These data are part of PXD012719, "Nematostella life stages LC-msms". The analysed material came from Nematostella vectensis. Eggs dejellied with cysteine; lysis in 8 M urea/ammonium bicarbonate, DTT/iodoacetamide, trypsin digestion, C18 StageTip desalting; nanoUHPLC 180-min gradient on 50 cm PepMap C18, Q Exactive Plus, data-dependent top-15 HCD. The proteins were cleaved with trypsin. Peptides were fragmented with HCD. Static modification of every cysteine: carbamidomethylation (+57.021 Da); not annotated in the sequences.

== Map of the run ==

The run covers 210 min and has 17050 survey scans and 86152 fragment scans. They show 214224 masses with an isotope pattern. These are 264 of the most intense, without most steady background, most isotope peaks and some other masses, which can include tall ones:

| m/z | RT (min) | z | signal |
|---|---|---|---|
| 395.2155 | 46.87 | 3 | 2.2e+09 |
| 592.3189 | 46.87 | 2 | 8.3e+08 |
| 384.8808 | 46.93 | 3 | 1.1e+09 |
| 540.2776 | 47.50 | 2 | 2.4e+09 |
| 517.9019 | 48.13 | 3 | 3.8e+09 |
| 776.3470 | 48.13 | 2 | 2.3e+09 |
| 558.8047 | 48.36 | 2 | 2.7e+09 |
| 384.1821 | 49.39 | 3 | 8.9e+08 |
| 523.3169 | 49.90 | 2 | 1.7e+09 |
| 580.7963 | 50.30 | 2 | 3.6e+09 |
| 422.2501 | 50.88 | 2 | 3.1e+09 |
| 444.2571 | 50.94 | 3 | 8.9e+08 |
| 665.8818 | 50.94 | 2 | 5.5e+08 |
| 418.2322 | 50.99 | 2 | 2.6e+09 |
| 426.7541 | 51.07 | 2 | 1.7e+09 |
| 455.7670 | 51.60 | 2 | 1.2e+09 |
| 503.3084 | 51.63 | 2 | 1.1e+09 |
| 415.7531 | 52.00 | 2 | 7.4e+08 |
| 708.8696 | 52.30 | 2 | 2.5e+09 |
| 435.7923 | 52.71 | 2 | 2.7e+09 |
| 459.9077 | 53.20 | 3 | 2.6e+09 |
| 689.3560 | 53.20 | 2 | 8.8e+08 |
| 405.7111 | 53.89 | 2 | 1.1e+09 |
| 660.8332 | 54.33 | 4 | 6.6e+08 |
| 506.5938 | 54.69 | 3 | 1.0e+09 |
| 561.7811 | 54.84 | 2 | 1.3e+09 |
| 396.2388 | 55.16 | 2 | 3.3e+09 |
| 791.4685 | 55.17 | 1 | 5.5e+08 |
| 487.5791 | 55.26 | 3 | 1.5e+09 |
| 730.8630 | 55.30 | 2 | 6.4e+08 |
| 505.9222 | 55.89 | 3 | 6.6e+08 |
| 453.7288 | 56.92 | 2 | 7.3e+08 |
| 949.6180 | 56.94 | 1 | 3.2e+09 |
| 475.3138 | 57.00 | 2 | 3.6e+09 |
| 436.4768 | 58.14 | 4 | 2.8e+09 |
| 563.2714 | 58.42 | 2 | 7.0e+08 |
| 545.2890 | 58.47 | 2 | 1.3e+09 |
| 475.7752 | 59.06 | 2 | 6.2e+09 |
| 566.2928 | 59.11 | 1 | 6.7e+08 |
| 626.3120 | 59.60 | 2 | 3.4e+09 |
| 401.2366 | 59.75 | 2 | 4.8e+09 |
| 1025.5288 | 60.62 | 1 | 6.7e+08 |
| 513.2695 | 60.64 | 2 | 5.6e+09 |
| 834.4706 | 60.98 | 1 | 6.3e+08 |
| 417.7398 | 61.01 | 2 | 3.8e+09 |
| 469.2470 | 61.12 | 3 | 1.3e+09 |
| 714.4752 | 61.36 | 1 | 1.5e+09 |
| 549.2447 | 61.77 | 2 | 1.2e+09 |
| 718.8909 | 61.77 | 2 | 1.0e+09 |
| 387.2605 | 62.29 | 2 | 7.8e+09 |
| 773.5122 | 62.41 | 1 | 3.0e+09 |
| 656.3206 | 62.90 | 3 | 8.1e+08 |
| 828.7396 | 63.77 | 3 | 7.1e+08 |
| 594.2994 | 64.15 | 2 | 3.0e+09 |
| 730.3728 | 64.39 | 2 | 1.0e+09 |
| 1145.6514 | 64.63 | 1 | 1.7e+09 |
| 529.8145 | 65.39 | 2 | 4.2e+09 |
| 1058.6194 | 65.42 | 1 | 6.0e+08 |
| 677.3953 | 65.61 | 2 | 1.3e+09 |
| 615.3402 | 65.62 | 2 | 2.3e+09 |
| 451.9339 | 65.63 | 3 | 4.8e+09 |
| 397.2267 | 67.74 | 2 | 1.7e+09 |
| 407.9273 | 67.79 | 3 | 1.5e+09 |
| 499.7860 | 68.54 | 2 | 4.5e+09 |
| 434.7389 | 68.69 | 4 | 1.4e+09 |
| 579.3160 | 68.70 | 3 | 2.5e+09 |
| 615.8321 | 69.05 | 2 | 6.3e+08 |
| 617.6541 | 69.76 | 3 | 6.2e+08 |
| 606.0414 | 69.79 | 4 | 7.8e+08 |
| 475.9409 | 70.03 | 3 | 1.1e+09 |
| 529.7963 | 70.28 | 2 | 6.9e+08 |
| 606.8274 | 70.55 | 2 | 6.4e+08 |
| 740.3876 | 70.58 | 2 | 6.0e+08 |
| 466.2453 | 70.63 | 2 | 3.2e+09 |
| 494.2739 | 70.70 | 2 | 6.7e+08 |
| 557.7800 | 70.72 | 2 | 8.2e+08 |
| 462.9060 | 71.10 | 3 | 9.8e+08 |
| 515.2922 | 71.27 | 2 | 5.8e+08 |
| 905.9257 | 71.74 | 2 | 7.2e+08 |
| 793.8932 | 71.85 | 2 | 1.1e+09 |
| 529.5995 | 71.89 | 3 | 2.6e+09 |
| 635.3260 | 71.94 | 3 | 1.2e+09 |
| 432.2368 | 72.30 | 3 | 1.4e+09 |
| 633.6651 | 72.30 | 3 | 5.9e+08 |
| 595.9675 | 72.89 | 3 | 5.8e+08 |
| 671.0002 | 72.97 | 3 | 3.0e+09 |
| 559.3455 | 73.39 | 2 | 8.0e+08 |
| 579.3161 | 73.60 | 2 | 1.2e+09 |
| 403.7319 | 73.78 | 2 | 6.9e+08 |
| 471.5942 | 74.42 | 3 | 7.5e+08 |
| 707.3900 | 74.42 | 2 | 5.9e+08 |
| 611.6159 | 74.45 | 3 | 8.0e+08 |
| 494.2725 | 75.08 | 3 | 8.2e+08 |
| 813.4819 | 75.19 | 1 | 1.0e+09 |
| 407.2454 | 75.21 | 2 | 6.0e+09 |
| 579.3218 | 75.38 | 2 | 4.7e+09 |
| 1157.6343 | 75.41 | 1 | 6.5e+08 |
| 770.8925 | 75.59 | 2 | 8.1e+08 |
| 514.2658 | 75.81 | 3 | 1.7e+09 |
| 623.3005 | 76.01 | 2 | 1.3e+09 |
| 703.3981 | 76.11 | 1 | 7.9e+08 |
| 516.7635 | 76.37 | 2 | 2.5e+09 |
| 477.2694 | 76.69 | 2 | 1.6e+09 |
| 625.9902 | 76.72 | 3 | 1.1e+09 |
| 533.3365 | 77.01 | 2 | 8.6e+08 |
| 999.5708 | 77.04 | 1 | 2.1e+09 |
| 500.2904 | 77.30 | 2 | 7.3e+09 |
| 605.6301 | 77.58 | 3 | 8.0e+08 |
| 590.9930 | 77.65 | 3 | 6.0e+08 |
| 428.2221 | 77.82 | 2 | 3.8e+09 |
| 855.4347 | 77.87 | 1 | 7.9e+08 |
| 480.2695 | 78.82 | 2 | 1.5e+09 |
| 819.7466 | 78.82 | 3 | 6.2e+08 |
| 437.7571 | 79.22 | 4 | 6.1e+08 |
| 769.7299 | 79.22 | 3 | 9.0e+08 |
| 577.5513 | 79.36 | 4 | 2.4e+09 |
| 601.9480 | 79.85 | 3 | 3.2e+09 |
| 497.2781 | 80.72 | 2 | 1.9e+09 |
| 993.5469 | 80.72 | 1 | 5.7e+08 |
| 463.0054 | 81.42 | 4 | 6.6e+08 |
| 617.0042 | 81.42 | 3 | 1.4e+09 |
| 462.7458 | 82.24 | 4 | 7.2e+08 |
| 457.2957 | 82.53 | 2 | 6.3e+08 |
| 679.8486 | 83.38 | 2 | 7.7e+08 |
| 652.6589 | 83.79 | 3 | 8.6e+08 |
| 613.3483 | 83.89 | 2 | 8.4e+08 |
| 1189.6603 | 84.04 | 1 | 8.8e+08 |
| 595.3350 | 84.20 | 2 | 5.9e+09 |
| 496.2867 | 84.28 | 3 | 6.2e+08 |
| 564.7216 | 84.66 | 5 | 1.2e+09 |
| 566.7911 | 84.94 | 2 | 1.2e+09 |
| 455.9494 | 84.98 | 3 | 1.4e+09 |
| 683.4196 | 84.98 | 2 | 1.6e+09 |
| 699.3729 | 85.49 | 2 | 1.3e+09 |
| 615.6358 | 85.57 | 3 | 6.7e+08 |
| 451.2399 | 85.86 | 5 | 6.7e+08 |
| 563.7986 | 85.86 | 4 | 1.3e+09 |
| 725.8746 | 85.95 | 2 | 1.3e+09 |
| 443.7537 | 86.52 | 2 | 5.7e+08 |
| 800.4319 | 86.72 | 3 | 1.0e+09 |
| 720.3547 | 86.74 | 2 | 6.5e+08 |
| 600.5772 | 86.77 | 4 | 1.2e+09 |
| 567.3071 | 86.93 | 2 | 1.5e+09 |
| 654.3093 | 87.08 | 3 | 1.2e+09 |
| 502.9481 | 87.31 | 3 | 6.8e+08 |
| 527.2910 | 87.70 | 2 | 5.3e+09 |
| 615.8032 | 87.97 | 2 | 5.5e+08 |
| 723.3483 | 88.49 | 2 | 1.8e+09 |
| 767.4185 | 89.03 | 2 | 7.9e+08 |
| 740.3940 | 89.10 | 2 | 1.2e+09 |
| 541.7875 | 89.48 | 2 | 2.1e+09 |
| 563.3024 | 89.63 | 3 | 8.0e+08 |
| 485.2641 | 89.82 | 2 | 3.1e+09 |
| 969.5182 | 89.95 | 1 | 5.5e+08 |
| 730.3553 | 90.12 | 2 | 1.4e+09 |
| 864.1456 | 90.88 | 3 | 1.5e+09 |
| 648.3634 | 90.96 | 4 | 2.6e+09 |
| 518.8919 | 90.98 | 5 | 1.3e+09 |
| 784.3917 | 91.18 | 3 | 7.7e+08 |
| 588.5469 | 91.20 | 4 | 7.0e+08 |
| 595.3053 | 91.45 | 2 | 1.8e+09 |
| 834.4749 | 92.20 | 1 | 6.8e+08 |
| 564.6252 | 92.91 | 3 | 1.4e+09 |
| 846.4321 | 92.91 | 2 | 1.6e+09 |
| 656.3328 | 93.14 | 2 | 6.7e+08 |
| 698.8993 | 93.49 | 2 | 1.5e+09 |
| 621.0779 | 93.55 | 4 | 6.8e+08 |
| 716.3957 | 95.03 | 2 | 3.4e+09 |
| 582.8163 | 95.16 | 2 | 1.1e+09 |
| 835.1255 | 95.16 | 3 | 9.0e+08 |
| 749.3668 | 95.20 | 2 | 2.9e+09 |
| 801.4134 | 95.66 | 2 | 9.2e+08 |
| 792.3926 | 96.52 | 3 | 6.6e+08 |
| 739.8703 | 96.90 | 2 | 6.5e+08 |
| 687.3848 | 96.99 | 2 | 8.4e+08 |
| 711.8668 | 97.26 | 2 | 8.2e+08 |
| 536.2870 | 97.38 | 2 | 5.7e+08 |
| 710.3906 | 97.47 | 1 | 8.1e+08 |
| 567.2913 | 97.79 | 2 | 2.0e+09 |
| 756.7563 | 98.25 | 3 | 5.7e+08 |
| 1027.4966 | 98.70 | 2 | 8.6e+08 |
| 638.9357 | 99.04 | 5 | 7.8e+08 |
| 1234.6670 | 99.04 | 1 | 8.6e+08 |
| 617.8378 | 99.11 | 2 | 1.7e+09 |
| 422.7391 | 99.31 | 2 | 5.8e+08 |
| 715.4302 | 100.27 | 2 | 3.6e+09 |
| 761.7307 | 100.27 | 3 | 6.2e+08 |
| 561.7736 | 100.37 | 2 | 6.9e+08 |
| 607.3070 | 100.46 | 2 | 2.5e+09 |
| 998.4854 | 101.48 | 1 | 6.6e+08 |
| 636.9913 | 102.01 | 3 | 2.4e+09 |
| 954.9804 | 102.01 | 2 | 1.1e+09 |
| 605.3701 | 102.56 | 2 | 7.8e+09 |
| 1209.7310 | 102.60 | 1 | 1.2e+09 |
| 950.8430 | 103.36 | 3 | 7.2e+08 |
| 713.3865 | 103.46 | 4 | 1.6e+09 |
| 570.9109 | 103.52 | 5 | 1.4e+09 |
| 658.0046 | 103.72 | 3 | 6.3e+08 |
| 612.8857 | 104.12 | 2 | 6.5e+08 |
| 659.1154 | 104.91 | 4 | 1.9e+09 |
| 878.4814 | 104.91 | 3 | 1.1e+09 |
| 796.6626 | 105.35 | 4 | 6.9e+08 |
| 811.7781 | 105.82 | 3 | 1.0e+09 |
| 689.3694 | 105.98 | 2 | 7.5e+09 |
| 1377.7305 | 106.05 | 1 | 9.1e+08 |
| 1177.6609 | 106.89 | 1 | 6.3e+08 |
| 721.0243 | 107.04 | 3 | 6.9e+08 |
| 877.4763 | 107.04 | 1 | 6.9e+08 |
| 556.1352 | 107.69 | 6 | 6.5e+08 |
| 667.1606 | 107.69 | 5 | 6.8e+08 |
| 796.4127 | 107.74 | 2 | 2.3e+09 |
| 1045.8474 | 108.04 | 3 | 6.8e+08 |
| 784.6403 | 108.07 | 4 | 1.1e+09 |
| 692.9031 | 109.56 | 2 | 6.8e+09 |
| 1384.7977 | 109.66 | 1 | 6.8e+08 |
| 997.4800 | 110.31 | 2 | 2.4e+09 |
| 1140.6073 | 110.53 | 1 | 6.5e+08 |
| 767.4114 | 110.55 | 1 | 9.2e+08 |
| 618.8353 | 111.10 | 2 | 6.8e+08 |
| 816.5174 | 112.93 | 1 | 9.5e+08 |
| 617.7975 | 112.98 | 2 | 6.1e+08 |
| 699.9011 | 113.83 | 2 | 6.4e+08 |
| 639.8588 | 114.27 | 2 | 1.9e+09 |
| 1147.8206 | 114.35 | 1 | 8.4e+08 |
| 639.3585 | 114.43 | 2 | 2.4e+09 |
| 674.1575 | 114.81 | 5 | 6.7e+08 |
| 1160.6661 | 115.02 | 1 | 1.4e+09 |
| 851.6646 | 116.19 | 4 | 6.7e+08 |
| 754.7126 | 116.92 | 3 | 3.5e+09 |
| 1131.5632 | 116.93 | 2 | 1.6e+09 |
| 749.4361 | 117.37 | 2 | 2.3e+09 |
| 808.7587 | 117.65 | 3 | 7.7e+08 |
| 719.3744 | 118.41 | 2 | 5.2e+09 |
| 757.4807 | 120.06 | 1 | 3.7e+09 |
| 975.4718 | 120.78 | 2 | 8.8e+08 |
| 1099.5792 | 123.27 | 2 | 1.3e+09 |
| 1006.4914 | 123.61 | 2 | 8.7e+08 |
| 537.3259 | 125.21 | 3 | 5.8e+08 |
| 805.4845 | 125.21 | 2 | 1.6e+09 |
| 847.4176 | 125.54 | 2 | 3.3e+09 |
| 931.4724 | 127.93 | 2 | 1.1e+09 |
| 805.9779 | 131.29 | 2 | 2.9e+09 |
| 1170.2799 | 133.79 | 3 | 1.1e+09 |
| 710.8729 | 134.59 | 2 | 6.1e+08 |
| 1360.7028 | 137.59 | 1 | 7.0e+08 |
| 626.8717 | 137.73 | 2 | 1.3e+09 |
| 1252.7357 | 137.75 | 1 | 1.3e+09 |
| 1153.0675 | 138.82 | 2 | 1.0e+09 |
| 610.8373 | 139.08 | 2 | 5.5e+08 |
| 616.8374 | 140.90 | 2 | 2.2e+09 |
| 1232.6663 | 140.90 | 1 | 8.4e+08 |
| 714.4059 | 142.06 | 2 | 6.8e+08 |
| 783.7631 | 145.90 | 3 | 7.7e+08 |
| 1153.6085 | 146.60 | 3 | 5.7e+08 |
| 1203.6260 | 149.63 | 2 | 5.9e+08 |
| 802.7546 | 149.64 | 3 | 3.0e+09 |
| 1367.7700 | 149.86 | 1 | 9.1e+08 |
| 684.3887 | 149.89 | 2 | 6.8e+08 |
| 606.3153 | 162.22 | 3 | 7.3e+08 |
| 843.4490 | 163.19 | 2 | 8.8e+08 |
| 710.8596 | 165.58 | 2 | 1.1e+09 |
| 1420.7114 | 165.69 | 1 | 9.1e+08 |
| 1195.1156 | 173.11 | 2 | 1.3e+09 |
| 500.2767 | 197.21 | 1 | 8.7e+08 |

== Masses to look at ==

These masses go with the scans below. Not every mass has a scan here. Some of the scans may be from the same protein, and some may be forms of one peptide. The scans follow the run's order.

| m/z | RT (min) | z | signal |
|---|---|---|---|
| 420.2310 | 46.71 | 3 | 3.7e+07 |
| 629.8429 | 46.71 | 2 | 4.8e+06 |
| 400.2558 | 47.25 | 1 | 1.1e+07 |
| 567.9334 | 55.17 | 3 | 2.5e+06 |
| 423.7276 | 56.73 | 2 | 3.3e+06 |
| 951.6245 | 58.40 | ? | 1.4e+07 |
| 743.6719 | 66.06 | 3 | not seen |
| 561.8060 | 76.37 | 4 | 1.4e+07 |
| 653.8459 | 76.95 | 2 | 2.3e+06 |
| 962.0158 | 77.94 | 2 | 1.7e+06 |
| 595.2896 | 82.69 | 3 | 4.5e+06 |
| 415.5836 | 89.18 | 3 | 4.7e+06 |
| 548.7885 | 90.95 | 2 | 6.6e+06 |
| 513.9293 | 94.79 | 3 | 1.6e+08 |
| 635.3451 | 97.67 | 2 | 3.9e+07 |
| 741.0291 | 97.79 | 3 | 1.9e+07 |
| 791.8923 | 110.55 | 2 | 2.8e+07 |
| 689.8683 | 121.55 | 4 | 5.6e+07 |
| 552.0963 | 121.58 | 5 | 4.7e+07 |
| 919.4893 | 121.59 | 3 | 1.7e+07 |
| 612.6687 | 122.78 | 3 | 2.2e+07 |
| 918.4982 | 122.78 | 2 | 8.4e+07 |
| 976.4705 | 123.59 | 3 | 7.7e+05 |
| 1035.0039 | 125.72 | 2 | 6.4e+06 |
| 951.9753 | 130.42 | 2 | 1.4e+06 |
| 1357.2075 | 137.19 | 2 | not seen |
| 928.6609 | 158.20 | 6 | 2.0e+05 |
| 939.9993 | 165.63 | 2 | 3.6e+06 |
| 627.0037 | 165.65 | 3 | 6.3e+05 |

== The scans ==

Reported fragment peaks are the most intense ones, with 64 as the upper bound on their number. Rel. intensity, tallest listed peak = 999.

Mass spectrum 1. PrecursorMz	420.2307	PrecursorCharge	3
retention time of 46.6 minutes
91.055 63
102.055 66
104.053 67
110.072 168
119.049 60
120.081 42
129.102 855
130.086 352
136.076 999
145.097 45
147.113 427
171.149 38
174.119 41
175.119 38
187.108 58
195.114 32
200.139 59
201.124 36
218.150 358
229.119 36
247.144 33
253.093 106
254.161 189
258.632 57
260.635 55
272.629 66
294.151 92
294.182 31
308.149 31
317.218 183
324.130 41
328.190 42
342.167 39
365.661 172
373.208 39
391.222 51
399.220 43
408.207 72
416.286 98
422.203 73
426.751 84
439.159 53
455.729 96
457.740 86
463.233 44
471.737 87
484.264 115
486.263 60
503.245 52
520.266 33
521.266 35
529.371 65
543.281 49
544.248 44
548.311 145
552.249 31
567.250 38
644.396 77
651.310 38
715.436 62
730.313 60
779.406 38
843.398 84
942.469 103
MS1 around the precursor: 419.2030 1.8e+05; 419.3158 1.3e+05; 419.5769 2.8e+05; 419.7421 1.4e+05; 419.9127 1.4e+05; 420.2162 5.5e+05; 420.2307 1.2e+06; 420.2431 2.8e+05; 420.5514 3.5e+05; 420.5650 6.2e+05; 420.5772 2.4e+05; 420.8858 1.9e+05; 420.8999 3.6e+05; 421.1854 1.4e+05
Ions assigned:
147.113: y1
218.150: y2
317.218: y3
416.286: y4
529.371: y5
644.396: y6
715.436: y7
426.751: y8^2
484.264: y9^2
548.311: y10^2
544.248: b4
272.629: b4^2
308.149: b5^2
730.313: b6
365.661: b6^2
843.398: b7
422.203: b7^2
942.469: b8
471.737: b8^2
521.266: b9^2
129.102: y1-H2O
130.086: y1-NH3
200.139: y2-H2O
201.124: y2-NH3
229.119: DI internal
253.093: DH internal
324.130: DHA internal
439.159: DHAD internal
110.072: immonium H
136.076: immonium Y
Leading candidate: YKDHADIVVAK
Confidence in the match: firm, 99%
Source protein: Protein disulfide-isomerase (NEMVEDRAFT_v1g118540, A7SHH5)

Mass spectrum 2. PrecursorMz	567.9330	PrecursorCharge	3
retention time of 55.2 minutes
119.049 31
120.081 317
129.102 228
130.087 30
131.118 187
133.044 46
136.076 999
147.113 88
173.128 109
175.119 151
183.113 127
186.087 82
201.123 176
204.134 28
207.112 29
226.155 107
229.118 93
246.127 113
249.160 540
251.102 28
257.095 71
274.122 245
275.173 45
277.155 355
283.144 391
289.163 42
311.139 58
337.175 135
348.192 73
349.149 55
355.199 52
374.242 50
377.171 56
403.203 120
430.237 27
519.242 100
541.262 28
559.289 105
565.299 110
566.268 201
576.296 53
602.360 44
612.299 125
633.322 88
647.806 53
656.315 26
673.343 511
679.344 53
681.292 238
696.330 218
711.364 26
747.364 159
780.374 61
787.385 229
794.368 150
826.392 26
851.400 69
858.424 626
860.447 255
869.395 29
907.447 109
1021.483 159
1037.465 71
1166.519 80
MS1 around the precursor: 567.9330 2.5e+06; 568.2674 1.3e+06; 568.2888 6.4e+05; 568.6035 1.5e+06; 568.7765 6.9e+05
Ions assigned:
175.119: y1
289.163: y3
403.203: y4
566.268: y5
681.292: y6
780.374: y7
1037.465: y10
519.242: y10^2
1166.519: y11
647.806: y12^2
696.330: y13^2
311.139: b2
851.400: b7
1021.483: b9
283.144: a2
355.199: PKE internal
541.262: PKEGE internal
612.299: PKEGEA internal
120.081: immonium F
136.076: immonium Y
Leading candidate: YFPKEGEAVDYNGGR
Confidence in the match: firm, 99%
Source protein: Protein disulfide-isomerase (NEMVEDRAFT_v1g118540, A7SHH5)

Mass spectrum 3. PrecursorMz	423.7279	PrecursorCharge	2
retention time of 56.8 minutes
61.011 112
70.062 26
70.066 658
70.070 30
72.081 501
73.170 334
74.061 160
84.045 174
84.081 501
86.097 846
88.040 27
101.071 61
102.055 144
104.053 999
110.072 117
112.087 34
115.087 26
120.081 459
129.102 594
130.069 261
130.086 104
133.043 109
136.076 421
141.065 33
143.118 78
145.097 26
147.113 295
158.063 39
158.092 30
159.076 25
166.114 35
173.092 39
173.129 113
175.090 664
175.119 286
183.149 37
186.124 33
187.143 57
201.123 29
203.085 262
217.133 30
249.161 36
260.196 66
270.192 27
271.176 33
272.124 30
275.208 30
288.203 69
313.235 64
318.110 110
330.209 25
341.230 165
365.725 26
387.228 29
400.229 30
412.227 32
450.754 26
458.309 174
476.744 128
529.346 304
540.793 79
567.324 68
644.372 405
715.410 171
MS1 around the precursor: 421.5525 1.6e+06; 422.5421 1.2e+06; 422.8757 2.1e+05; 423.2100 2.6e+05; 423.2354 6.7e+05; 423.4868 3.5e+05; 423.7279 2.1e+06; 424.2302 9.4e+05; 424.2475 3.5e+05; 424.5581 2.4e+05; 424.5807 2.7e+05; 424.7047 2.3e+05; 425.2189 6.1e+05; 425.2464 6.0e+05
Ions assigned:
175.119: y1
288.203: y2
458.309: y4
529.346: y5
644.372: y6
715.410: y7
203.085: b2
318.110: b3
158.092: y1-NH3
270.192: y2-H2O
271.176: y2-NH3
175.090: a2
86.097: immonium L/I
88.040: immonium D
104.053: immonium M
112.087: immonium R-NH3
Leading candidate: MADAGILR
Confidence in the match: firm, 99%
Source protein: Leucine--tRNA ligase (NEMVEDRAFT_v1g107236, A7S771)

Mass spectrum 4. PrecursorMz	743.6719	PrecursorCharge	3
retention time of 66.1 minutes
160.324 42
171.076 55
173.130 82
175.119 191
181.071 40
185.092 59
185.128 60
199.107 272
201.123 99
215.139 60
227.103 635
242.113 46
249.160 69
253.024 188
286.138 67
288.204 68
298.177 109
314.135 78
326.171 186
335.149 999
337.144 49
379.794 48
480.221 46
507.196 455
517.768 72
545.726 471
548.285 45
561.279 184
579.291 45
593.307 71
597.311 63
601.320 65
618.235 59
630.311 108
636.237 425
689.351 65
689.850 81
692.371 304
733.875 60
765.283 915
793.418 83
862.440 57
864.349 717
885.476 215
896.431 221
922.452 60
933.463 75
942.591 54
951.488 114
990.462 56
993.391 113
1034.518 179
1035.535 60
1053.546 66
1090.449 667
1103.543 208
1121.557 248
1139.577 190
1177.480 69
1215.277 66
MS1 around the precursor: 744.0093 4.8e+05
Ions assigned:
175.119: y1
335.149: y2
507.196: y4
636.237: y5
765.283: y6
864.349: y7
993.391: y8
1090.449: y9
545.726: y9^2
1177.480: y10
286.138: b3
593.307: b6
692.371: b7
793.418: b8
951.488: b10
1139.577: b12
618.235: y5-H2O
862.440: b9-H2O
1034.518: b11-H2O
517.768: b11-H2O^2
1121.557: b12-H2O
561.279: b12-H2O^2
173.130: VT-CO internal
185.092: SP internal
199.107: PE-CO internal
201.123: VT internal
227.103: PE internal
314.135: SPE internal
326.171: PEV internal
Leading candidate: IGDLGHVTSATSPEVEEGDCR
Confidence in the match: firm, 99%
Source protein: non-specific protein-tyrosine kinase (NEMVEDRAFT_v1g97030, A7RXU7)

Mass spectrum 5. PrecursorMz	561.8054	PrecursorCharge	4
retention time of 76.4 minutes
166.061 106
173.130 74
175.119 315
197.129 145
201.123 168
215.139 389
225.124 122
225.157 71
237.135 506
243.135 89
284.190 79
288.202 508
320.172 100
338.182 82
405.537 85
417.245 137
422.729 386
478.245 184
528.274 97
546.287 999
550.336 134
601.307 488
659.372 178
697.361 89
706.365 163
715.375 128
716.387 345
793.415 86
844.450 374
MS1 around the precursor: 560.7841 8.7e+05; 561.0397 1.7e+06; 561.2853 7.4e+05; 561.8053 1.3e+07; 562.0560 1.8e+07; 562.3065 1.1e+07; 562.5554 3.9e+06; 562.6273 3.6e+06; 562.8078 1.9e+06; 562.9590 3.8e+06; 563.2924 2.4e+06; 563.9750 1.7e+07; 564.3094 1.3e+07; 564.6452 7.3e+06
Ions assigned:
175.119: y1
288.202: y2
417.245: y3
546.287: y4
659.372: y5
716.387: y6
697.361: y12^2
237.135: b2
338.182: b3
550.336: b5
715.375: b13^2
793.415: b15^2
528.274: y4-H2O
320.172: b3-H2O
706.365: b13-H2O^2
173.130: TV-CO internal
201.123: TV internal
215.139: IE-CO internal
225.124: IE-H2O internal
243.135: IE internal
Leading candidate: VHTVLISTQHTPDVGIEEIR
Confidence in the match: firm, 99%
Source protein: S-adenosylmethionine synthase (NEMVEDRAFT_v1g181936, A7RTZ9)

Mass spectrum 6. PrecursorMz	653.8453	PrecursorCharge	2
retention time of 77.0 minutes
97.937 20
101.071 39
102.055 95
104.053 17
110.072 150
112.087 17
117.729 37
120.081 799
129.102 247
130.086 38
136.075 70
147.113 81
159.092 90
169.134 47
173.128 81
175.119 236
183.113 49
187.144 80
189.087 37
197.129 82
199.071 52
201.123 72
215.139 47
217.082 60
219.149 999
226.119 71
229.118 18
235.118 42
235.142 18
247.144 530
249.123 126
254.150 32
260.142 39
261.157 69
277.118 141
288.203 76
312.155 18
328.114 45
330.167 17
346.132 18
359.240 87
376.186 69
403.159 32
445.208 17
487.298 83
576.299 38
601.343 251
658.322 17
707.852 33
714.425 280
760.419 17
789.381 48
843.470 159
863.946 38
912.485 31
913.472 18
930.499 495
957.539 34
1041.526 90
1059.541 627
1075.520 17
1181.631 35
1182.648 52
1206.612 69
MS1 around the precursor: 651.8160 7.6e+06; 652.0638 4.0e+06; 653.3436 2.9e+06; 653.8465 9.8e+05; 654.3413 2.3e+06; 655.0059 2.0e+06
Ions assigned:
175.119: y1
288.203: y2
359.240: y3
487.298: y4
601.343: y5
714.425: y6
843.470: y7
930.499: y8
1059.541: y9
1206.612: y10
247.144: b2
376.186: b3
912.485: y8-H2O
913.472: y8-NH3
1041.526: y9-H2O
445.208: b4-H2O
219.149: a2
189.087: ES-CO internal
199.071: ES-H2O internal
217.082: ES internal
249.123: FE-CO internal
277.118: FE internal
312.155: SEI-H2O internal
330.167: SEI internal
101.071: immonium Q
102.055: immonium E
112.087: immonium R-NH3
120.081: immonium F
Leading candidate: VFESEINQAIR via the M+1 peak
Confidence in the match: firm, 99%
Source protein: Leucine--tRNA ligase (NEMVEDRAFT_v1g107236, A7S771)

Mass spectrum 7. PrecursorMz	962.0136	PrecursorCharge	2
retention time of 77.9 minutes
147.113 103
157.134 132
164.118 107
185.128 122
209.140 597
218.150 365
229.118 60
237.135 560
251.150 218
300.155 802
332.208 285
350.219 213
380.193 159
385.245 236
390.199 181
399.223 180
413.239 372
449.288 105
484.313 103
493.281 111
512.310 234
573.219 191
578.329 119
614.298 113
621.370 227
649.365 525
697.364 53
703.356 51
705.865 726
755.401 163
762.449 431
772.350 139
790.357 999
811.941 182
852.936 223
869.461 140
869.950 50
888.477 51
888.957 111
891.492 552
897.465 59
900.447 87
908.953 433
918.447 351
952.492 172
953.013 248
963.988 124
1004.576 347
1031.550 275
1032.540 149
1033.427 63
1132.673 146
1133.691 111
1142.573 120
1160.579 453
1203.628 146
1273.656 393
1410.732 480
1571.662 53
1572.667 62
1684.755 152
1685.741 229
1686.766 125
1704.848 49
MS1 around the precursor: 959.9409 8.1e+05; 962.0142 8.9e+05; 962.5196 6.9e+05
Ions assigned:
147.113: y1
218.150: y2
390.199: y4
790.357: y8
918.447: y9
1031.550: y10
1160.579: y11
1273.656: y12
1410.732: y13
705.865: y13^2
755.401: y14^2
811.941: y15^2
869.461: y16^2
185.128: b2
300.155: b3
413.239: b4
512.310: b5
649.365: b6
762.449: b7
891.492: b8
1004.576: b9
1132.673: b10
852.936: b16^2
772.350: y8-H2O
900.447: y9-H2O
1142.573: y11-H2O
157.134: a2
385.245: a4
484.313: a5
621.370: a6
953.013: precursor-NH3^2
209.140: VH-CO internal
229.118: LD internal
237.135: VH internal
251.150: HL internal
350.219: LVH internal
380.193: HLE internal
493.281: HLEI internal
573.219: PSSEGD internal
Leading candidate: ALDLVHLEIKPSSEGDAK via the M+1 peak
Confidence in the match: firm, 99%
Source protein: Leucine--tRNA ligase (NEMVEDRAFT_v1g107236, A7S771)

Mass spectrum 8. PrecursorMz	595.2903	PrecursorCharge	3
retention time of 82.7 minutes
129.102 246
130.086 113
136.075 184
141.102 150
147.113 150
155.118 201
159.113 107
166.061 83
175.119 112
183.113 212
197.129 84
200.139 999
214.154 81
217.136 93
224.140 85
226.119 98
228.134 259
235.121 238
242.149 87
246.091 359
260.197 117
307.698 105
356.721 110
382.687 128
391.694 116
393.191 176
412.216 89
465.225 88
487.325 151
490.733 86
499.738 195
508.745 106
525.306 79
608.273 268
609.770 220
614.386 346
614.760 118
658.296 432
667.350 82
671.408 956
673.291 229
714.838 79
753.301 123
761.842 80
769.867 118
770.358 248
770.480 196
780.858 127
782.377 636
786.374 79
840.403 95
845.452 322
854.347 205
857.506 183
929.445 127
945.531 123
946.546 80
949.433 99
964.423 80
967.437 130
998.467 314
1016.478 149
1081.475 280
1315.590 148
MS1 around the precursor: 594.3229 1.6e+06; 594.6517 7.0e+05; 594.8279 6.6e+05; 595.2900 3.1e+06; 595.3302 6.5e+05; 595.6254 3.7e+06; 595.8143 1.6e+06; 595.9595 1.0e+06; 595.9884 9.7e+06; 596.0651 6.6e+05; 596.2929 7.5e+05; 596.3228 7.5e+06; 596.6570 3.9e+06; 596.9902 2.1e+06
Ions assigned:
175.119: y1
393.191: y3
753.301: y6
854.347: y7
967.437: y8
1081.475: y9
609.770: y10^2
1315.590: y11
658.296: y11^2
714.838: y12^2
228.134: b2
769.867: y13-H2O^2
770.358: y13-NH3^2
200.139: a2
Leading candidate: NIQLPHNLTNMDMSR
Confidence in the match: firm, 99%
Source protein: Serine-threonine kinase receptor-associated protein (NEMVEDRAFT_v1g13494, A7SV44)

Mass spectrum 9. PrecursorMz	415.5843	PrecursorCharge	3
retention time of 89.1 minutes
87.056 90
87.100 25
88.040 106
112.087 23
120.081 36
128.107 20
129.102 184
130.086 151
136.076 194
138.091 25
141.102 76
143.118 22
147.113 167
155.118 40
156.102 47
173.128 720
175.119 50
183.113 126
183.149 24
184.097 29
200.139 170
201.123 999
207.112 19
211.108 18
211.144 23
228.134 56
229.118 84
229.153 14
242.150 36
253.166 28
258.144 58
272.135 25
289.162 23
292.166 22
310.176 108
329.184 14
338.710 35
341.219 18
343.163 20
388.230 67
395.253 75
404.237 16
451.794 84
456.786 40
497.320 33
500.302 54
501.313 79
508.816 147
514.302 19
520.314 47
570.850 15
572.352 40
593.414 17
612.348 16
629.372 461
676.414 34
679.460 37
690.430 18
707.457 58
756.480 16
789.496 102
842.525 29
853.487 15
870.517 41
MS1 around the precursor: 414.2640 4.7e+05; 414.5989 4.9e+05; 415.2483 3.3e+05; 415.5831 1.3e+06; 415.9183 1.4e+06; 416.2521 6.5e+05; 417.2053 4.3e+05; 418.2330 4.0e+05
Ions assigned:
147.113: y1
310.176: y2
520.314: y4
676.414: y5
338.710: y5^2
789.496: y6
395.253: y6^2
451.794: y7^2
508.816: y8^2
229.118: b2
343.163: b3
129.102: y1-H2O
130.086: y1-NH3
292.166: y2-H2O
500.302: y8-NH3^2
211.108: b2-H2O
88.040: a1
201.123: a2
183.149: PI-CO internal
200.139: LN-CO internal
211.144: PI internal
228.134: LN internal
341.219: LNL internal
497.320: NLLR internal
87.056: immonium N
112.087: immonium R-NH3
136.076: immonium Y
Leading candidate: DLNLLRPIYK
Confidence in the match: firm, 99%
Source protein: S-adenosylmethionine synthase (NEMVEDRAFT_v1g181936, A7RTZ9)

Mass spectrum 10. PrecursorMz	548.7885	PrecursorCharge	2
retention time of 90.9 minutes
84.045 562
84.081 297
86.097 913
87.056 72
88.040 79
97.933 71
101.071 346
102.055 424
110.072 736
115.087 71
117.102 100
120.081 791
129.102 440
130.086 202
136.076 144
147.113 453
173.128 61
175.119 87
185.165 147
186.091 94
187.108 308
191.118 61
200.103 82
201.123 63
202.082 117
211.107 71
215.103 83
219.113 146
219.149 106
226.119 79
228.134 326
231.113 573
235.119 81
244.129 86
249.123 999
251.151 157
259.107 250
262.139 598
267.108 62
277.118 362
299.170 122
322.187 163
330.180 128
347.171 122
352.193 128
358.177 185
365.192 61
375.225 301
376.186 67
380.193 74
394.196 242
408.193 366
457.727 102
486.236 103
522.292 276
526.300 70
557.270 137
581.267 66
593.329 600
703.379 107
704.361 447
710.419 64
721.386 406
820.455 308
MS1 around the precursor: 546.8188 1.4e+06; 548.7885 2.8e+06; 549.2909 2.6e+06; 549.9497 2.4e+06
Ions assigned:
147.113: y1
262.139: y2
375.225: y3
522.292: y4
593.329: y5
721.386: y6
820.455: y7
277.118: b2
376.186: b3
129.102: y1-H2O
130.086: y1-NH3
244.129: y2-H2O
703.379: y6-H2O
704.361: y6-NH3
352.193: y6-H2O^2
259.107: b2-H2O
358.177: b3-H2O
486.236: b4-H2O
557.270: b5-H2O
102.055: a1
249.123: a2
191.118: AF-CO internal
200.103: QA internal
219.113: AF internal
228.134: VQ internal
299.170: VQA internal
347.171: QAF internal
84.045: immonium E-H2O
84.081: immonium K-NH3
86.097: immonium L/I
88.040: immonium D
101.071: immonium Q
120.081: immonium F
Leading candidate: EFVQAFLDK
Confidence in the match: firm, 99%
Source protein: Protein disulfide-isomerase (NEMVEDRAFT_v1g118540, A7SHH5)

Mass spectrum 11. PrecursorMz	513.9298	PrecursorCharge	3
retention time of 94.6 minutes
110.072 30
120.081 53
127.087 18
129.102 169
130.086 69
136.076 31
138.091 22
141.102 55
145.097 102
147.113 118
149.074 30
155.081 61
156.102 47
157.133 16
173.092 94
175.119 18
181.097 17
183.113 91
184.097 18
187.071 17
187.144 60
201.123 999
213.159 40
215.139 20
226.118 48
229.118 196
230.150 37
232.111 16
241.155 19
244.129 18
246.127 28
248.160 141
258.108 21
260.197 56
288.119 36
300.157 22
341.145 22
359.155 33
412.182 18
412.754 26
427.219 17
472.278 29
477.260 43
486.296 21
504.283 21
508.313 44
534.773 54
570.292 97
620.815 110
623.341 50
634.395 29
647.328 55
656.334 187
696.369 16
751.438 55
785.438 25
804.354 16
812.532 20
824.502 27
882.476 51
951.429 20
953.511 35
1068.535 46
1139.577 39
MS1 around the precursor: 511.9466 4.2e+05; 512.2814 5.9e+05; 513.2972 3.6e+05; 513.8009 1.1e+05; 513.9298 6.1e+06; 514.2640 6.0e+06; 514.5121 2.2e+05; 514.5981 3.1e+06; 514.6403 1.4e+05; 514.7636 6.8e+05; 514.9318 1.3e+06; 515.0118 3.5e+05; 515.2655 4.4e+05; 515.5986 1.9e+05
Ions assigned:
147.113: y1
248.160: y2
508.313: y4
623.341: y5
751.438: y6
882.476: y7
953.511: y8
477.260: y8^2
1068.535: y9
534.773: y9^2
1139.577: y10
570.292: y10^2
620.815: y11^2
656.334: y12^2
229.118: b2
300.157: b3
129.102: y1-H2O
130.086: y1-NH3
230.150: y2-H2O
647.328: y12-H2O^2
201.123: a2
145.097: AT-CO internal
155.081: AT-H2O internal
173.092: AT internal
187.071: AD internal
187.144: IT-CO internal
215.139: IT internal
244.129: KD internal
258.108: ADA internal
288.119: TAD internal
359.155: ATAD internal
504.283: KDFI internal
120.081: immonium F
Leading candidate: DLATADAMKDFITK
Confidence in the match: firm, 99%
Source protein: Protein disulfide-isomerase (NEMVEDRAFT_v1g118540, A7SHH5)

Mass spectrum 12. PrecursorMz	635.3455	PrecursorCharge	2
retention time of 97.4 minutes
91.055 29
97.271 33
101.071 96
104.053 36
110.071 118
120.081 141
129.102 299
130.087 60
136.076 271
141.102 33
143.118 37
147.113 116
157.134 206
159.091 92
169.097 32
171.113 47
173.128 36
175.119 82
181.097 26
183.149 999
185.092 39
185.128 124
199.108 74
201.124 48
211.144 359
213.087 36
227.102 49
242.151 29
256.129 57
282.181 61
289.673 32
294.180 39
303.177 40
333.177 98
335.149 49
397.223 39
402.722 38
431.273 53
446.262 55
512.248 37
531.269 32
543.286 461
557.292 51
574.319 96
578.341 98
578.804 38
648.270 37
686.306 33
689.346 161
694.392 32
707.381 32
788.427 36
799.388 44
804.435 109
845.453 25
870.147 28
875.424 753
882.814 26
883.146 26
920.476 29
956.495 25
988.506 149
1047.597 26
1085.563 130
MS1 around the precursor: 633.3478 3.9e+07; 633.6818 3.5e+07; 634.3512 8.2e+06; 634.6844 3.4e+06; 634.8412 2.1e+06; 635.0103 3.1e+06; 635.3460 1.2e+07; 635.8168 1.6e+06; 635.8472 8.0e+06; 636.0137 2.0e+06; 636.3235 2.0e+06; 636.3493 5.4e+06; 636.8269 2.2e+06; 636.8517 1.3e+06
Ions assigned:
147.113: y1
333.177: y3
446.262: y4
574.319: y5
689.346: y6
875.424: y7
988.506: y8
1085.563: y9
543.286: y9^2
578.804: y10^2
185.128: b2
282.181: b3
129.102: y1-H2O
130.087: y1-NH3
557.292: y5-NH3
157.134: a2
141.102: AP-CO internal
143.118: LG-CO internal
169.097: AP internal
171.113: LG internal
183.149: PI-CO internal
211.144: PI internal
242.151: QL internal
397.223: PIW internal
512.248: PIWD internal
101.071: immonium Q
159.091: immonium W
Leading candidate: LAPIWDQLGEK
Confidence in the match: firm, 99%
Source protein: Protein disulfide-isomerase (NEMVEDRAFT_v1g118540, A7SHH5)

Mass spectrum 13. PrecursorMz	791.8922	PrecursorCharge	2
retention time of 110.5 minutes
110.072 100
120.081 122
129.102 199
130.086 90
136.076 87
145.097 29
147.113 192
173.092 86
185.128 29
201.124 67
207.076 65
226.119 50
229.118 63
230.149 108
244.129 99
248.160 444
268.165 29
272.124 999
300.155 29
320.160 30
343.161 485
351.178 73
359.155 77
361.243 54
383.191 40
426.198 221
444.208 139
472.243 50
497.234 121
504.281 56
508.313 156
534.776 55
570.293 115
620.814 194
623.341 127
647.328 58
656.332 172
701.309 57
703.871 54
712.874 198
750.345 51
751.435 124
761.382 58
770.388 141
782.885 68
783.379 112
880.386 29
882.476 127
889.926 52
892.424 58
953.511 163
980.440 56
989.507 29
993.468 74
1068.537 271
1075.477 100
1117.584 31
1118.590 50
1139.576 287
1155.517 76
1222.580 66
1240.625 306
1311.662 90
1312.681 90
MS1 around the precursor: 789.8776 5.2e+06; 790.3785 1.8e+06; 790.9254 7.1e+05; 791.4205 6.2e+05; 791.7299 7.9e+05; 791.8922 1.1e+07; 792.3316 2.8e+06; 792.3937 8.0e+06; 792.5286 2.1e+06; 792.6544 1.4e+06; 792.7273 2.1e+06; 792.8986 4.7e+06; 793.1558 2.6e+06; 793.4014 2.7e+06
Compared with scan 11, this peptide measures about 43.00 Da heavier. The peaks in common include that scan's y7, y8, y9, y9^2, y10, y10^2, y11^2 and y12^2. Moved by the same mass: scan 11's b2 to 272.124, b3 to 343.161.
Ions assigned:
147.113: y1
248.160: y2
361.243: y3
508.313: y4
623.341: y5
751.435: y6
882.476: y7
953.511: y8
1068.537: y9
534.776: y9^2
1139.576: y10
570.293: y10^2
1240.625: y11
620.814: y11^2
1311.662: y12
656.332: y12^2
712.874: y13^2
272.124: b2
343.161: b3
444.208: b4
701.309: b7
1075.477: b10
129.102: y1-H2O
130.086: y1-NH3
230.149: y2-H2O
647.328: y12-H2O^2
703.871: y13-H2O^2
426.198: b4-H2O
497.234: b5-H2O
244.129: a2
782.885: precursor-H2O^2
783.379: precursor-NH3^2
145.097: AT-CO internal
173.092: AT internal
185.128: LA internal
359.155: ATAD internal
504.281: KDFI internal
120.081: immonium F
Leading candidate: [Carbamyl]-DLATADAMKDFITK
Confidence in the match: good, 90%
Source protein: Protein disulfide-isomerase (NEMVEDRAFT_v1g118540, A7SHH5)

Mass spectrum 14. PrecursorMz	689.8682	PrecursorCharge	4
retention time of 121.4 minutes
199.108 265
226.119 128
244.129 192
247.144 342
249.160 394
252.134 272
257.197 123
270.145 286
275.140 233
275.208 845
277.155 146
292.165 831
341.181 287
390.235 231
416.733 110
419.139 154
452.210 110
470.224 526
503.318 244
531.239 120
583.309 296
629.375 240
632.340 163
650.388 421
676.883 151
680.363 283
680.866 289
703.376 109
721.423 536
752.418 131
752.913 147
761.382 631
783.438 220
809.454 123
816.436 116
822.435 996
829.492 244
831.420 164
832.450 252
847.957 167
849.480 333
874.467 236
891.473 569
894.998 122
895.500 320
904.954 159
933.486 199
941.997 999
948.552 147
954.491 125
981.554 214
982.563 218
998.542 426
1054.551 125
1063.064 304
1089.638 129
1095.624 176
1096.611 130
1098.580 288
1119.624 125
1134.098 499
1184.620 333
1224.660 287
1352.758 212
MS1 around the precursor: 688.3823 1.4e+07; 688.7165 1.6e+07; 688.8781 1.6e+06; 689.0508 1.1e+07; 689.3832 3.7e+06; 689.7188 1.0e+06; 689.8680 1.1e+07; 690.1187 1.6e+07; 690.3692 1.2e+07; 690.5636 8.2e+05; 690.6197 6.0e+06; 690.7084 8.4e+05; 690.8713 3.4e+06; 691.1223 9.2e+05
Ions assigned:
275.208: y2
390.235: y3
503.318: y4
650.388: y5
721.423: y6
849.480: y7
948.552: y8
1095.624: y9
1224.660: y10
1352.758: y11
676.883: y11^2
783.438: y13^2
847.957: y14^2
891.473: y15^2
941.997: y16^2
998.542: y17^2
1063.064: y18^2
1098.580: y19^2
1134.098: y20^2
1184.620: y21^2
822.435: y22^3
292.165: b2
632.340: b6
761.382: b7
874.467: b8
831.420: b15^2
904.954: b16^2
954.491: b17^2
257.197: y2-H2O
832.450: y7-NH3
416.733: y7-NH3^2
933.486: y16-NH3^2
1054.551: y18-NH3^2
275.140: b2-NH3
199.108: PT internal
244.129: DK internal
247.144: FV internal
252.134: PTA-H2O internal
270.145: PTA internal
341.181: PTAA internal
470.224: PTAAE internal
583.309: PTAAEI internal
Leading candidate: YKPTAAEITSENVKEFVQAFLDKK
Confidence in the match: firm, 99%
Source protein: Protein disulfide-isomerase (NEMVEDRAFT_v1g118540, A7SHH5)

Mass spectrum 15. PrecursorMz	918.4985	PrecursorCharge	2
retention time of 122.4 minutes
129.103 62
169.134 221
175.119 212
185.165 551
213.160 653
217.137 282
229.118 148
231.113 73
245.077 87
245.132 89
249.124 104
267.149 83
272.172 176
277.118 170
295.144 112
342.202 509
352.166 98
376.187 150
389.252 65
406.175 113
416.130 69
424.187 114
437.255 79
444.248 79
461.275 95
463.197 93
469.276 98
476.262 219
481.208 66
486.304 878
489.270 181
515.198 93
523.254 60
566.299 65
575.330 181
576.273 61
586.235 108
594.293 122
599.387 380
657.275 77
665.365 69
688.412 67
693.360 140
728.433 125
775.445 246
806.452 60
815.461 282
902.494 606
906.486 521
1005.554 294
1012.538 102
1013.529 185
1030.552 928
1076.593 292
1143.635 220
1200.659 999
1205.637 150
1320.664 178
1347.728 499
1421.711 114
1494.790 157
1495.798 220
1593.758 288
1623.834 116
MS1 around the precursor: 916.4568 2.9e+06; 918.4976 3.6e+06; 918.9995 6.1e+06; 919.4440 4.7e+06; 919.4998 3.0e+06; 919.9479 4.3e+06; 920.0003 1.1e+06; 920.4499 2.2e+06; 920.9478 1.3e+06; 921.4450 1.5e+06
Ions assigned:
175.119: y1
389.252: y3
486.304: y4
599.387: y5
728.433: y6
815.461: y7
902.494: y8
1030.552: y9
1143.635: y10
1200.659: y11
1347.728: y12
1494.790: y13
1623.834: y14
213.160: b2
342.202: b3
489.270: b4
693.360: b6
806.452: b7
469.276: y4-NH3
1012.538: y9-H2O
1013.529: y9-NH3
665.365: y12-H2O^2
185.165: a2
461.275: a4
229.118: VE internal
249.124: EF-CO internal
267.149: FF-CO internal
277.118: EF internal
295.144: FF internal
352.166: FFG internal
376.187: VEF internal
406.175: EFF-H2O internal
424.187: EFF internal
481.208: EFFG internal
523.254: VEFF internal
1495.798: y13 isotope
Leading candidate: IVEFFGIQSSELPTIR
Confidence in the match: firm, 99%
Source protein: Protein disulfide-isomerase (NEMVEDRAFT_v1g118540, A7SHH5)
Another precursor seems to contribute: IMGDTDEAVMSIVGFPR (2+, m/z 919.45): b2 245.132, y2 272.172, y4 476.262, y5 575.330, y6 688.412, y7 775.445, y8 906.486, y9 1005.554, y10 1076.593, y11 1205.637, y12 1320.664, y13 1421.711, y15 1593.758

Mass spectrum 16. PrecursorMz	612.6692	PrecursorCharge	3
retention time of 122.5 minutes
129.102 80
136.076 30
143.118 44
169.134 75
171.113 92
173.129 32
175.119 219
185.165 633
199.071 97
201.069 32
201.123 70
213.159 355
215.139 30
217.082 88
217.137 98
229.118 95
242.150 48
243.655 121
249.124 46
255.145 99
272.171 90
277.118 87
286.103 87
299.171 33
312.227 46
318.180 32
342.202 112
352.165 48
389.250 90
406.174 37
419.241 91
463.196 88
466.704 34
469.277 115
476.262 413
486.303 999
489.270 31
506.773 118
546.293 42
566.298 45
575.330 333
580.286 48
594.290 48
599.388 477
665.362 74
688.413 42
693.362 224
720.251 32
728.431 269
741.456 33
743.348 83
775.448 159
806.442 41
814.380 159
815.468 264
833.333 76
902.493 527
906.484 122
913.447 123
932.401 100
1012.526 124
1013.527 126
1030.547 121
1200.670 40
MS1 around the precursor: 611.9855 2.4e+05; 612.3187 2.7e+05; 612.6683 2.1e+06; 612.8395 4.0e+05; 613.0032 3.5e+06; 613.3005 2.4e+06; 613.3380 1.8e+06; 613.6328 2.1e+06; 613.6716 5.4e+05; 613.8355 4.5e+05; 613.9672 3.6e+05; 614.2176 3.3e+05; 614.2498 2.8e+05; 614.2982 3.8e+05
The same neutral mass as scan 15, at another charge and at about the same time. The peaks in common include scan 15's y1, y3, y4, y5, y6, y7, y8 and y9.
Ions assigned:
175.119: y1
389.250: y3
486.303: y4
243.655: y4^2
599.388: y5
728.431: y6
815.468: y7
902.493: y8
1030.547: y9
213.159: b2
342.202: b3
489.270: b4
693.362: b6
806.442: b7
469.277: y4-NH3
1013.527: y9-NH3
506.773: y9-H2O^2
665.362: y12-H2O^2
185.165: a2
143.118: GI-CO internal
171.113: GI internal
199.071: SE-H2O internal
201.123: VE-CO internal
215.139: TI internal
217.082: SE internal
229.118: VE internal
242.150: IQ internal
249.124: EF-CO internal
277.118: EF internal
299.171: GIQ internal
318.180: FGI internal
352.165: FFG internal
Leading candidate: IVEFFGIQSSELPTIR
Confidence in the match: firm, 99%
Source protein: Protein disulfide-isomerase (NEMVEDRAFT_v1g118540, A7SHH5)

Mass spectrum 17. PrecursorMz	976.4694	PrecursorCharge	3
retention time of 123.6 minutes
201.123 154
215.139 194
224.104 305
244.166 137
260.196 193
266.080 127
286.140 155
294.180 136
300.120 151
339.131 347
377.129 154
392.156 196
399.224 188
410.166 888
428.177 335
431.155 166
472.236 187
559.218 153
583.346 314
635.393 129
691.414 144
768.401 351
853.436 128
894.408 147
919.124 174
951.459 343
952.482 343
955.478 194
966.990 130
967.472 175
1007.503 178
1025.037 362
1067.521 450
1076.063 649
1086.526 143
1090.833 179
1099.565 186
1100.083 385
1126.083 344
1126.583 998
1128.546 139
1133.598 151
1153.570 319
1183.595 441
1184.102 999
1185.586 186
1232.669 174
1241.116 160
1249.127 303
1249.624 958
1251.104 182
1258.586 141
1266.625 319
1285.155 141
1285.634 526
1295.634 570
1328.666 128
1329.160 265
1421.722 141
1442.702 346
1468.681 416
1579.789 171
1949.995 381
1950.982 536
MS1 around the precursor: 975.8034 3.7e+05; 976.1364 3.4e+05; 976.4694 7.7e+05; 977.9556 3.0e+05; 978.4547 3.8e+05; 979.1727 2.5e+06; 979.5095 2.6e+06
Ions assigned:
260.196: y2
853.436: y14^2
1949.995: y16
1025.037: y17^2
1126.083: y19^2
1183.595: y20^2
1249.127: y21^2
428.177: b5
559.218: b6
966.990: y16-NH3^2
339.131: b4-H2O
410.166: b5-H2O
399.224: TTVP internal
1126.583: y19^2 isotope
1184.102: y20^2 isotope
1249.624: y21^2 isotope
Leading candidate: DGPSAMDTTVPFNELEVLRENEGYLK via the M+3 peak
Confidence in the match: good, 85%
Source protein: Leucine--tRNA ligase (NEMVEDRAFT_v1g107236, A7S771)

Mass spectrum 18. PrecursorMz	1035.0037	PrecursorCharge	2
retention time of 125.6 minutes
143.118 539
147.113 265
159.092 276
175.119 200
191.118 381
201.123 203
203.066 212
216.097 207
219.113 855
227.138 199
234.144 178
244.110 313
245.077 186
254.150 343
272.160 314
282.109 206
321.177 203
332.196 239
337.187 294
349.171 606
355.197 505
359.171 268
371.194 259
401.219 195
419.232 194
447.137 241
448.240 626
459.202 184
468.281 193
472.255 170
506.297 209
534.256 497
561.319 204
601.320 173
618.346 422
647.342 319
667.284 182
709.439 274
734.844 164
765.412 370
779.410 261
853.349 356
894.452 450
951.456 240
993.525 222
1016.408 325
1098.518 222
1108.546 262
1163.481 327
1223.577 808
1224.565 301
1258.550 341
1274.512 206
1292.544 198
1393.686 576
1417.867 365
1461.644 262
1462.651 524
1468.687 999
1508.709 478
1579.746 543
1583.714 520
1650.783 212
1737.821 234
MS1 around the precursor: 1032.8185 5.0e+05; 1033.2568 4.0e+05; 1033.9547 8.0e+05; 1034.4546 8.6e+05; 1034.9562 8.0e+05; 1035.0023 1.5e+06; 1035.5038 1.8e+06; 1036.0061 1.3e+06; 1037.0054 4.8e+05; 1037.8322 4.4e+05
Ions assigned:
147.113: y1
349.171: y3
448.240: y4
561.319: y5
618.346: y6
765.412: y7
894.452: y8
993.525: y9
1108.546: y10
1223.577: y11
1393.686: y13
1579.746: y15
1650.783: y16
1737.821: y17
219.113: b2
332.196: b3
419.232: b4
601.320: y6-NH3
401.219: b4-H2O
472.255: b5-H2O
191.118: a2
201.123: LS internal
203.066: SD internal
254.150: LSA-H2O internal
272.160: LSA internal
Leading candidate: AFLSAADGIDDVEFGIVSDK
Confidence in the match: firm, 99%
Source protein: Protein disulfide-isomerase (NEMVEDRAFT_v1g118540, A7SHH5)

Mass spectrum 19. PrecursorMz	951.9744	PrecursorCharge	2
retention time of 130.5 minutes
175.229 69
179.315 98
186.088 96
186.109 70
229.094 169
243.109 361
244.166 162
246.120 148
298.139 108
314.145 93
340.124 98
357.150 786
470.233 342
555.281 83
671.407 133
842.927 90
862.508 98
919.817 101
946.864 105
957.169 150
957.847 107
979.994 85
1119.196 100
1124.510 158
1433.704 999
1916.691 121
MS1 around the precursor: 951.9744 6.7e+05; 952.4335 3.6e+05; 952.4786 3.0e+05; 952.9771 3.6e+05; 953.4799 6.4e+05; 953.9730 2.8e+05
Ions assigned:
244.166: y2
1124.510: y10
1433.704: y13
229.094: b2
357.150: b3
470.233: b4
340.124: b3-NH3
243.109: NQ internal
Leading candidate: [Carbamyl]-ANQLPLVTEFSDETAPK
Confidence in the match: speculative, 35%
Source protein: Protein disulfide-isomerase (NEMVEDRAFT_v1g118540, A7SHH5), if the peptide is right

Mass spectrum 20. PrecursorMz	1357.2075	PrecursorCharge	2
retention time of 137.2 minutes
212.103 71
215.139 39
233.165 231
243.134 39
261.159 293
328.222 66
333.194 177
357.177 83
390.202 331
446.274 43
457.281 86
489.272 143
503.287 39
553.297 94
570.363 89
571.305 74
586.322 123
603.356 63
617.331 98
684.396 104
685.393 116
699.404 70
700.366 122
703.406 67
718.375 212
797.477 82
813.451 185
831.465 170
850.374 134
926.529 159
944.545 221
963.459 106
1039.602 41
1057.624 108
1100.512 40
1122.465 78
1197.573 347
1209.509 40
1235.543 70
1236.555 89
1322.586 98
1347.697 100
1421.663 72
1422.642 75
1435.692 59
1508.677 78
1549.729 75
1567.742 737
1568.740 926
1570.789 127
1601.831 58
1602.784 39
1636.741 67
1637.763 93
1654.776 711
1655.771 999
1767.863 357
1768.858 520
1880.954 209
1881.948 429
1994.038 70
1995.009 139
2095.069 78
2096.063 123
Ions assigned:
333.194: y2
446.274: y3
850.374: y6
963.459: y7
1100.512: y8
1197.573: y9
1567.742: y12
1654.776: y13
1767.863: y14
1880.954: y15
1994.038: y16
2095.069: y17
261.159: b2
390.202: b3
489.272: b4
617.331: b5
718.375: b6
831.465: b7
944.545: b8
1057.624: b9
1549.729: y12-H2O
1636.741: y13-H2O
1637.763: y13-NH3
700.366: b6-H2O
813.451: b7-H2O
926.529: b8-H2O
233.165: a2
1347.697: precursor-NH3^2
215.139: TL internal
243.134: IE internal
328.222: TLL internal
357.177: EVQ internal
1568.740: y12 isotope
1655.771: y13 isotope
1768.858: y14 isotope
1881.948: y15 isotope
2096.063: y17 isotope
Leading candidate: FIEVQTLLLSPICPHLCEDIWK via the M+2 peak
Confidence in the match: firm, 99%
Source protein: Leucine--tRNA ligase (NEMVEDRAFT_v1g107236, A7S771)

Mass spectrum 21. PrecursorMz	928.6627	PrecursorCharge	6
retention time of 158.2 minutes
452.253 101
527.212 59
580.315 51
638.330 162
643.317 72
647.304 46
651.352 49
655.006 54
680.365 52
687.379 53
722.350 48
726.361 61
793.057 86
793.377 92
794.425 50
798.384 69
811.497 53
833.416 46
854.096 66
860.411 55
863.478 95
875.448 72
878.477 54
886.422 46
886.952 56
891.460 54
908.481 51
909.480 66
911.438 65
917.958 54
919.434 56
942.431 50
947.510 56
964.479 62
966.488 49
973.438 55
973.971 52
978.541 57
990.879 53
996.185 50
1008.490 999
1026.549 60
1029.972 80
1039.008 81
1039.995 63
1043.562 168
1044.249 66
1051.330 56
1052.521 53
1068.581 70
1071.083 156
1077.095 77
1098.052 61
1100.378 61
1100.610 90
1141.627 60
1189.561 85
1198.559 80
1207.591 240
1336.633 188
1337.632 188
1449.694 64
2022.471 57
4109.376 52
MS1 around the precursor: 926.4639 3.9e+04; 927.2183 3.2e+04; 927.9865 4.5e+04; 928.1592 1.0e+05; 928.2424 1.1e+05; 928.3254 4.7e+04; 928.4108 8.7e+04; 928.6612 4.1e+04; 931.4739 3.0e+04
Ions assigned: no ion series assigned
Leading candidate: none found

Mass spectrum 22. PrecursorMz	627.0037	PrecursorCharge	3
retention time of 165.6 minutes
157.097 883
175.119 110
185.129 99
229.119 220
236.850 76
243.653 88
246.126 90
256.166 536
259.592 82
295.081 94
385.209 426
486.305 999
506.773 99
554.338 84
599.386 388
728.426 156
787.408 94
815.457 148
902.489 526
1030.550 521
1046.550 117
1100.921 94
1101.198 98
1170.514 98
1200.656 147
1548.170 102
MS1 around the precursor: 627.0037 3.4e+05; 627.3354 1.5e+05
Against scan 16, the neutral mass is about 43.00 Da heavier. Recurring here: that scan's y1, y4, y4^2, y5, y6, y7, y8 and y9. Moved by the same mass: scan 16's b2 to 256.166, b3 to 385.209.
Ions assigned:
175.119: y1
486.305: y4
243.653: y4^2
599.386: y5
728.426: y6
815.457: y7
902.489: y8
1030.550: y9
1200.656: y11
157.097: b1
256.166: b2
385.209: b3
506.773: y9-H2O^2
229.119: VE internal
Leading candidate: [Carbamyl]-IVEFFGIQSSELPTIR
Confidence in the match: good, 85%
Source protein: Protein disulfide-isomerase (NEMVEDRAFT_v1g118540, A7SHH5)

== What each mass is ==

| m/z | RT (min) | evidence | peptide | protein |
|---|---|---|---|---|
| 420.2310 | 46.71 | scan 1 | YKDHADIVVAK | Protein disulfide-isomerase (A7SHH5) |
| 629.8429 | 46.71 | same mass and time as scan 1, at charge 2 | YKDHADIVVAK | Protein disulfide-isomerase (A7SHH5) |
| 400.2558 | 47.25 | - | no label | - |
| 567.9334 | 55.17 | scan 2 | YFPKEGEAVDYNGGR | Protein disulfide-isomerase (A7SHH5) |
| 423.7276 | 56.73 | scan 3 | MADAGILR | Leucine--tRNA ligase (A7S771) |
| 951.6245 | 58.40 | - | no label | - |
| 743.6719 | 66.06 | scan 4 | IGDLGHVTSATSPEVEEGDCR | non-specific protein-tyrosine kinase (A7RXU7) |
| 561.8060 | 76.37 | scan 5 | VHTVLISTQHTPDVGIEEIR | S-adenosylmethionine synthase (A7RTZ9) |
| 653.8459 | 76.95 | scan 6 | VFESEINQAIR via the M+1 peak | Leucine--tRNA ligase (A7S771) |
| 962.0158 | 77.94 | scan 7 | ALDLVHLEIKPSSEGDAK via the M+1 peak | Leucine--tRNA ligase (A7S771) |
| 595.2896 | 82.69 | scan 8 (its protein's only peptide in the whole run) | NIQLPHNLTNMDMSR | Serine-threonine kinase receptor-associated protein (A7SV44) (rests on one peptide) |
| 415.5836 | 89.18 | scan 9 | DLNLLRPIYK | S-adenosylmethionine synthase (A7RTZ9) |
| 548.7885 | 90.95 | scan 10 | EFVQAFLDK | Protein disulfide-isomerase (A7SHH5) |
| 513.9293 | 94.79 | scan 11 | DLATADAMKDFITK | Protein disulfide-isomerase (A7SHH5) |
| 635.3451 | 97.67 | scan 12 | LAPIWDQLGEK | Protein disulfide-isomerase (A7SHH5) |
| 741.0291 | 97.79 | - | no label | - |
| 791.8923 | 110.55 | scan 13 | [Carbamyl]-DLATADAMKDFITK | Protein disulfide-isomerase (A7SHH5) |
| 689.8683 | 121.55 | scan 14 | YKPTAAEITSENVKEFVQAFLDKK | Protein disulfide-isomerase (A7SHH5) |
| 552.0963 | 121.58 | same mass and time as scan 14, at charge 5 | YKPTAAEITSENVKEFVQAFLDKK | Protein disulfide-isomerase (A7SHH5) |
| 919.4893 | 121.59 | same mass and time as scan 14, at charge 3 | YKPTAAEITSENVKEFVQAFLDKK | Protein disulfide-isomerase (A7SHH5) |
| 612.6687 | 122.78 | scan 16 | IVEFFGIQSSELPTIR | Protein disulfide-isomerase (A7SHH5) |
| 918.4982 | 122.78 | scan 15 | IVEFFGIQSSELPTIR | Protein disulfide-isomerase (A7SHH5) |
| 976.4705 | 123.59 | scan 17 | DGPSAMDTTVPFNELEVLRENEGYLK via the M+3 peak | Leucine--tRNA ligase (A7S771) |
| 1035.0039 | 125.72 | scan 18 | AFLSAADGIDDVEFGIVSDK | Protein disulfide-isomerase (A7SHH5) |
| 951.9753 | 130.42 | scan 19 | [Carbamyl]-ANQLPLVTEFSDETAPK (only a guess) | Protein disulfide-isomerase (A7SHH5), if the peptide is right |
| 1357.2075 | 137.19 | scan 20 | FIEVQTLLLSPICPHLCEDIWK via the M+2 peak | Leucine--tRNA ligase (A7S771) |
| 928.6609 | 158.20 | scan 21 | no label | - |
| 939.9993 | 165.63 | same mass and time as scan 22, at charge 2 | [Carbamyl]-IVEFFGIQSSELPTIR | Protein disulfide-isomerase (A7SHH5) |
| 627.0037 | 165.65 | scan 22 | [Carbamyl]-IVEFFGIQSSELPTIR | Protein disulfide-isomerase (A7SHH5) |

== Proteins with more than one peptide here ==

- Scans 1, 2, 10, 11, 12, 13, 14, 15, 16, 18 and 22: 8 peptides of Protein disulfide-isomerase (NEMVEDRAFT_v1g118540, A7SHH5). These scans cover residues 136-149, 167-186, 297-312, 324-347, 400-421 and 442-456 of its 481 residues. Scan 19 may belong here too.
- Scans 3, 6, 7, 17 and 20: 5 peptides of Leucine--tRNA ligase (NEMVEDRAFT_v1g107236, A7S771). These scans cover residues 21-28, 58-68, 113-134, 265-290 and 292-309 of its 336 residues.
- Scans 5 and 9: 2 peptides of S-adenosylmethionine synthase (NEMVEDRAFT_v1g181936, A7RTZ9). These scans cover residues 234-253 and 397-406 of its 428 residues.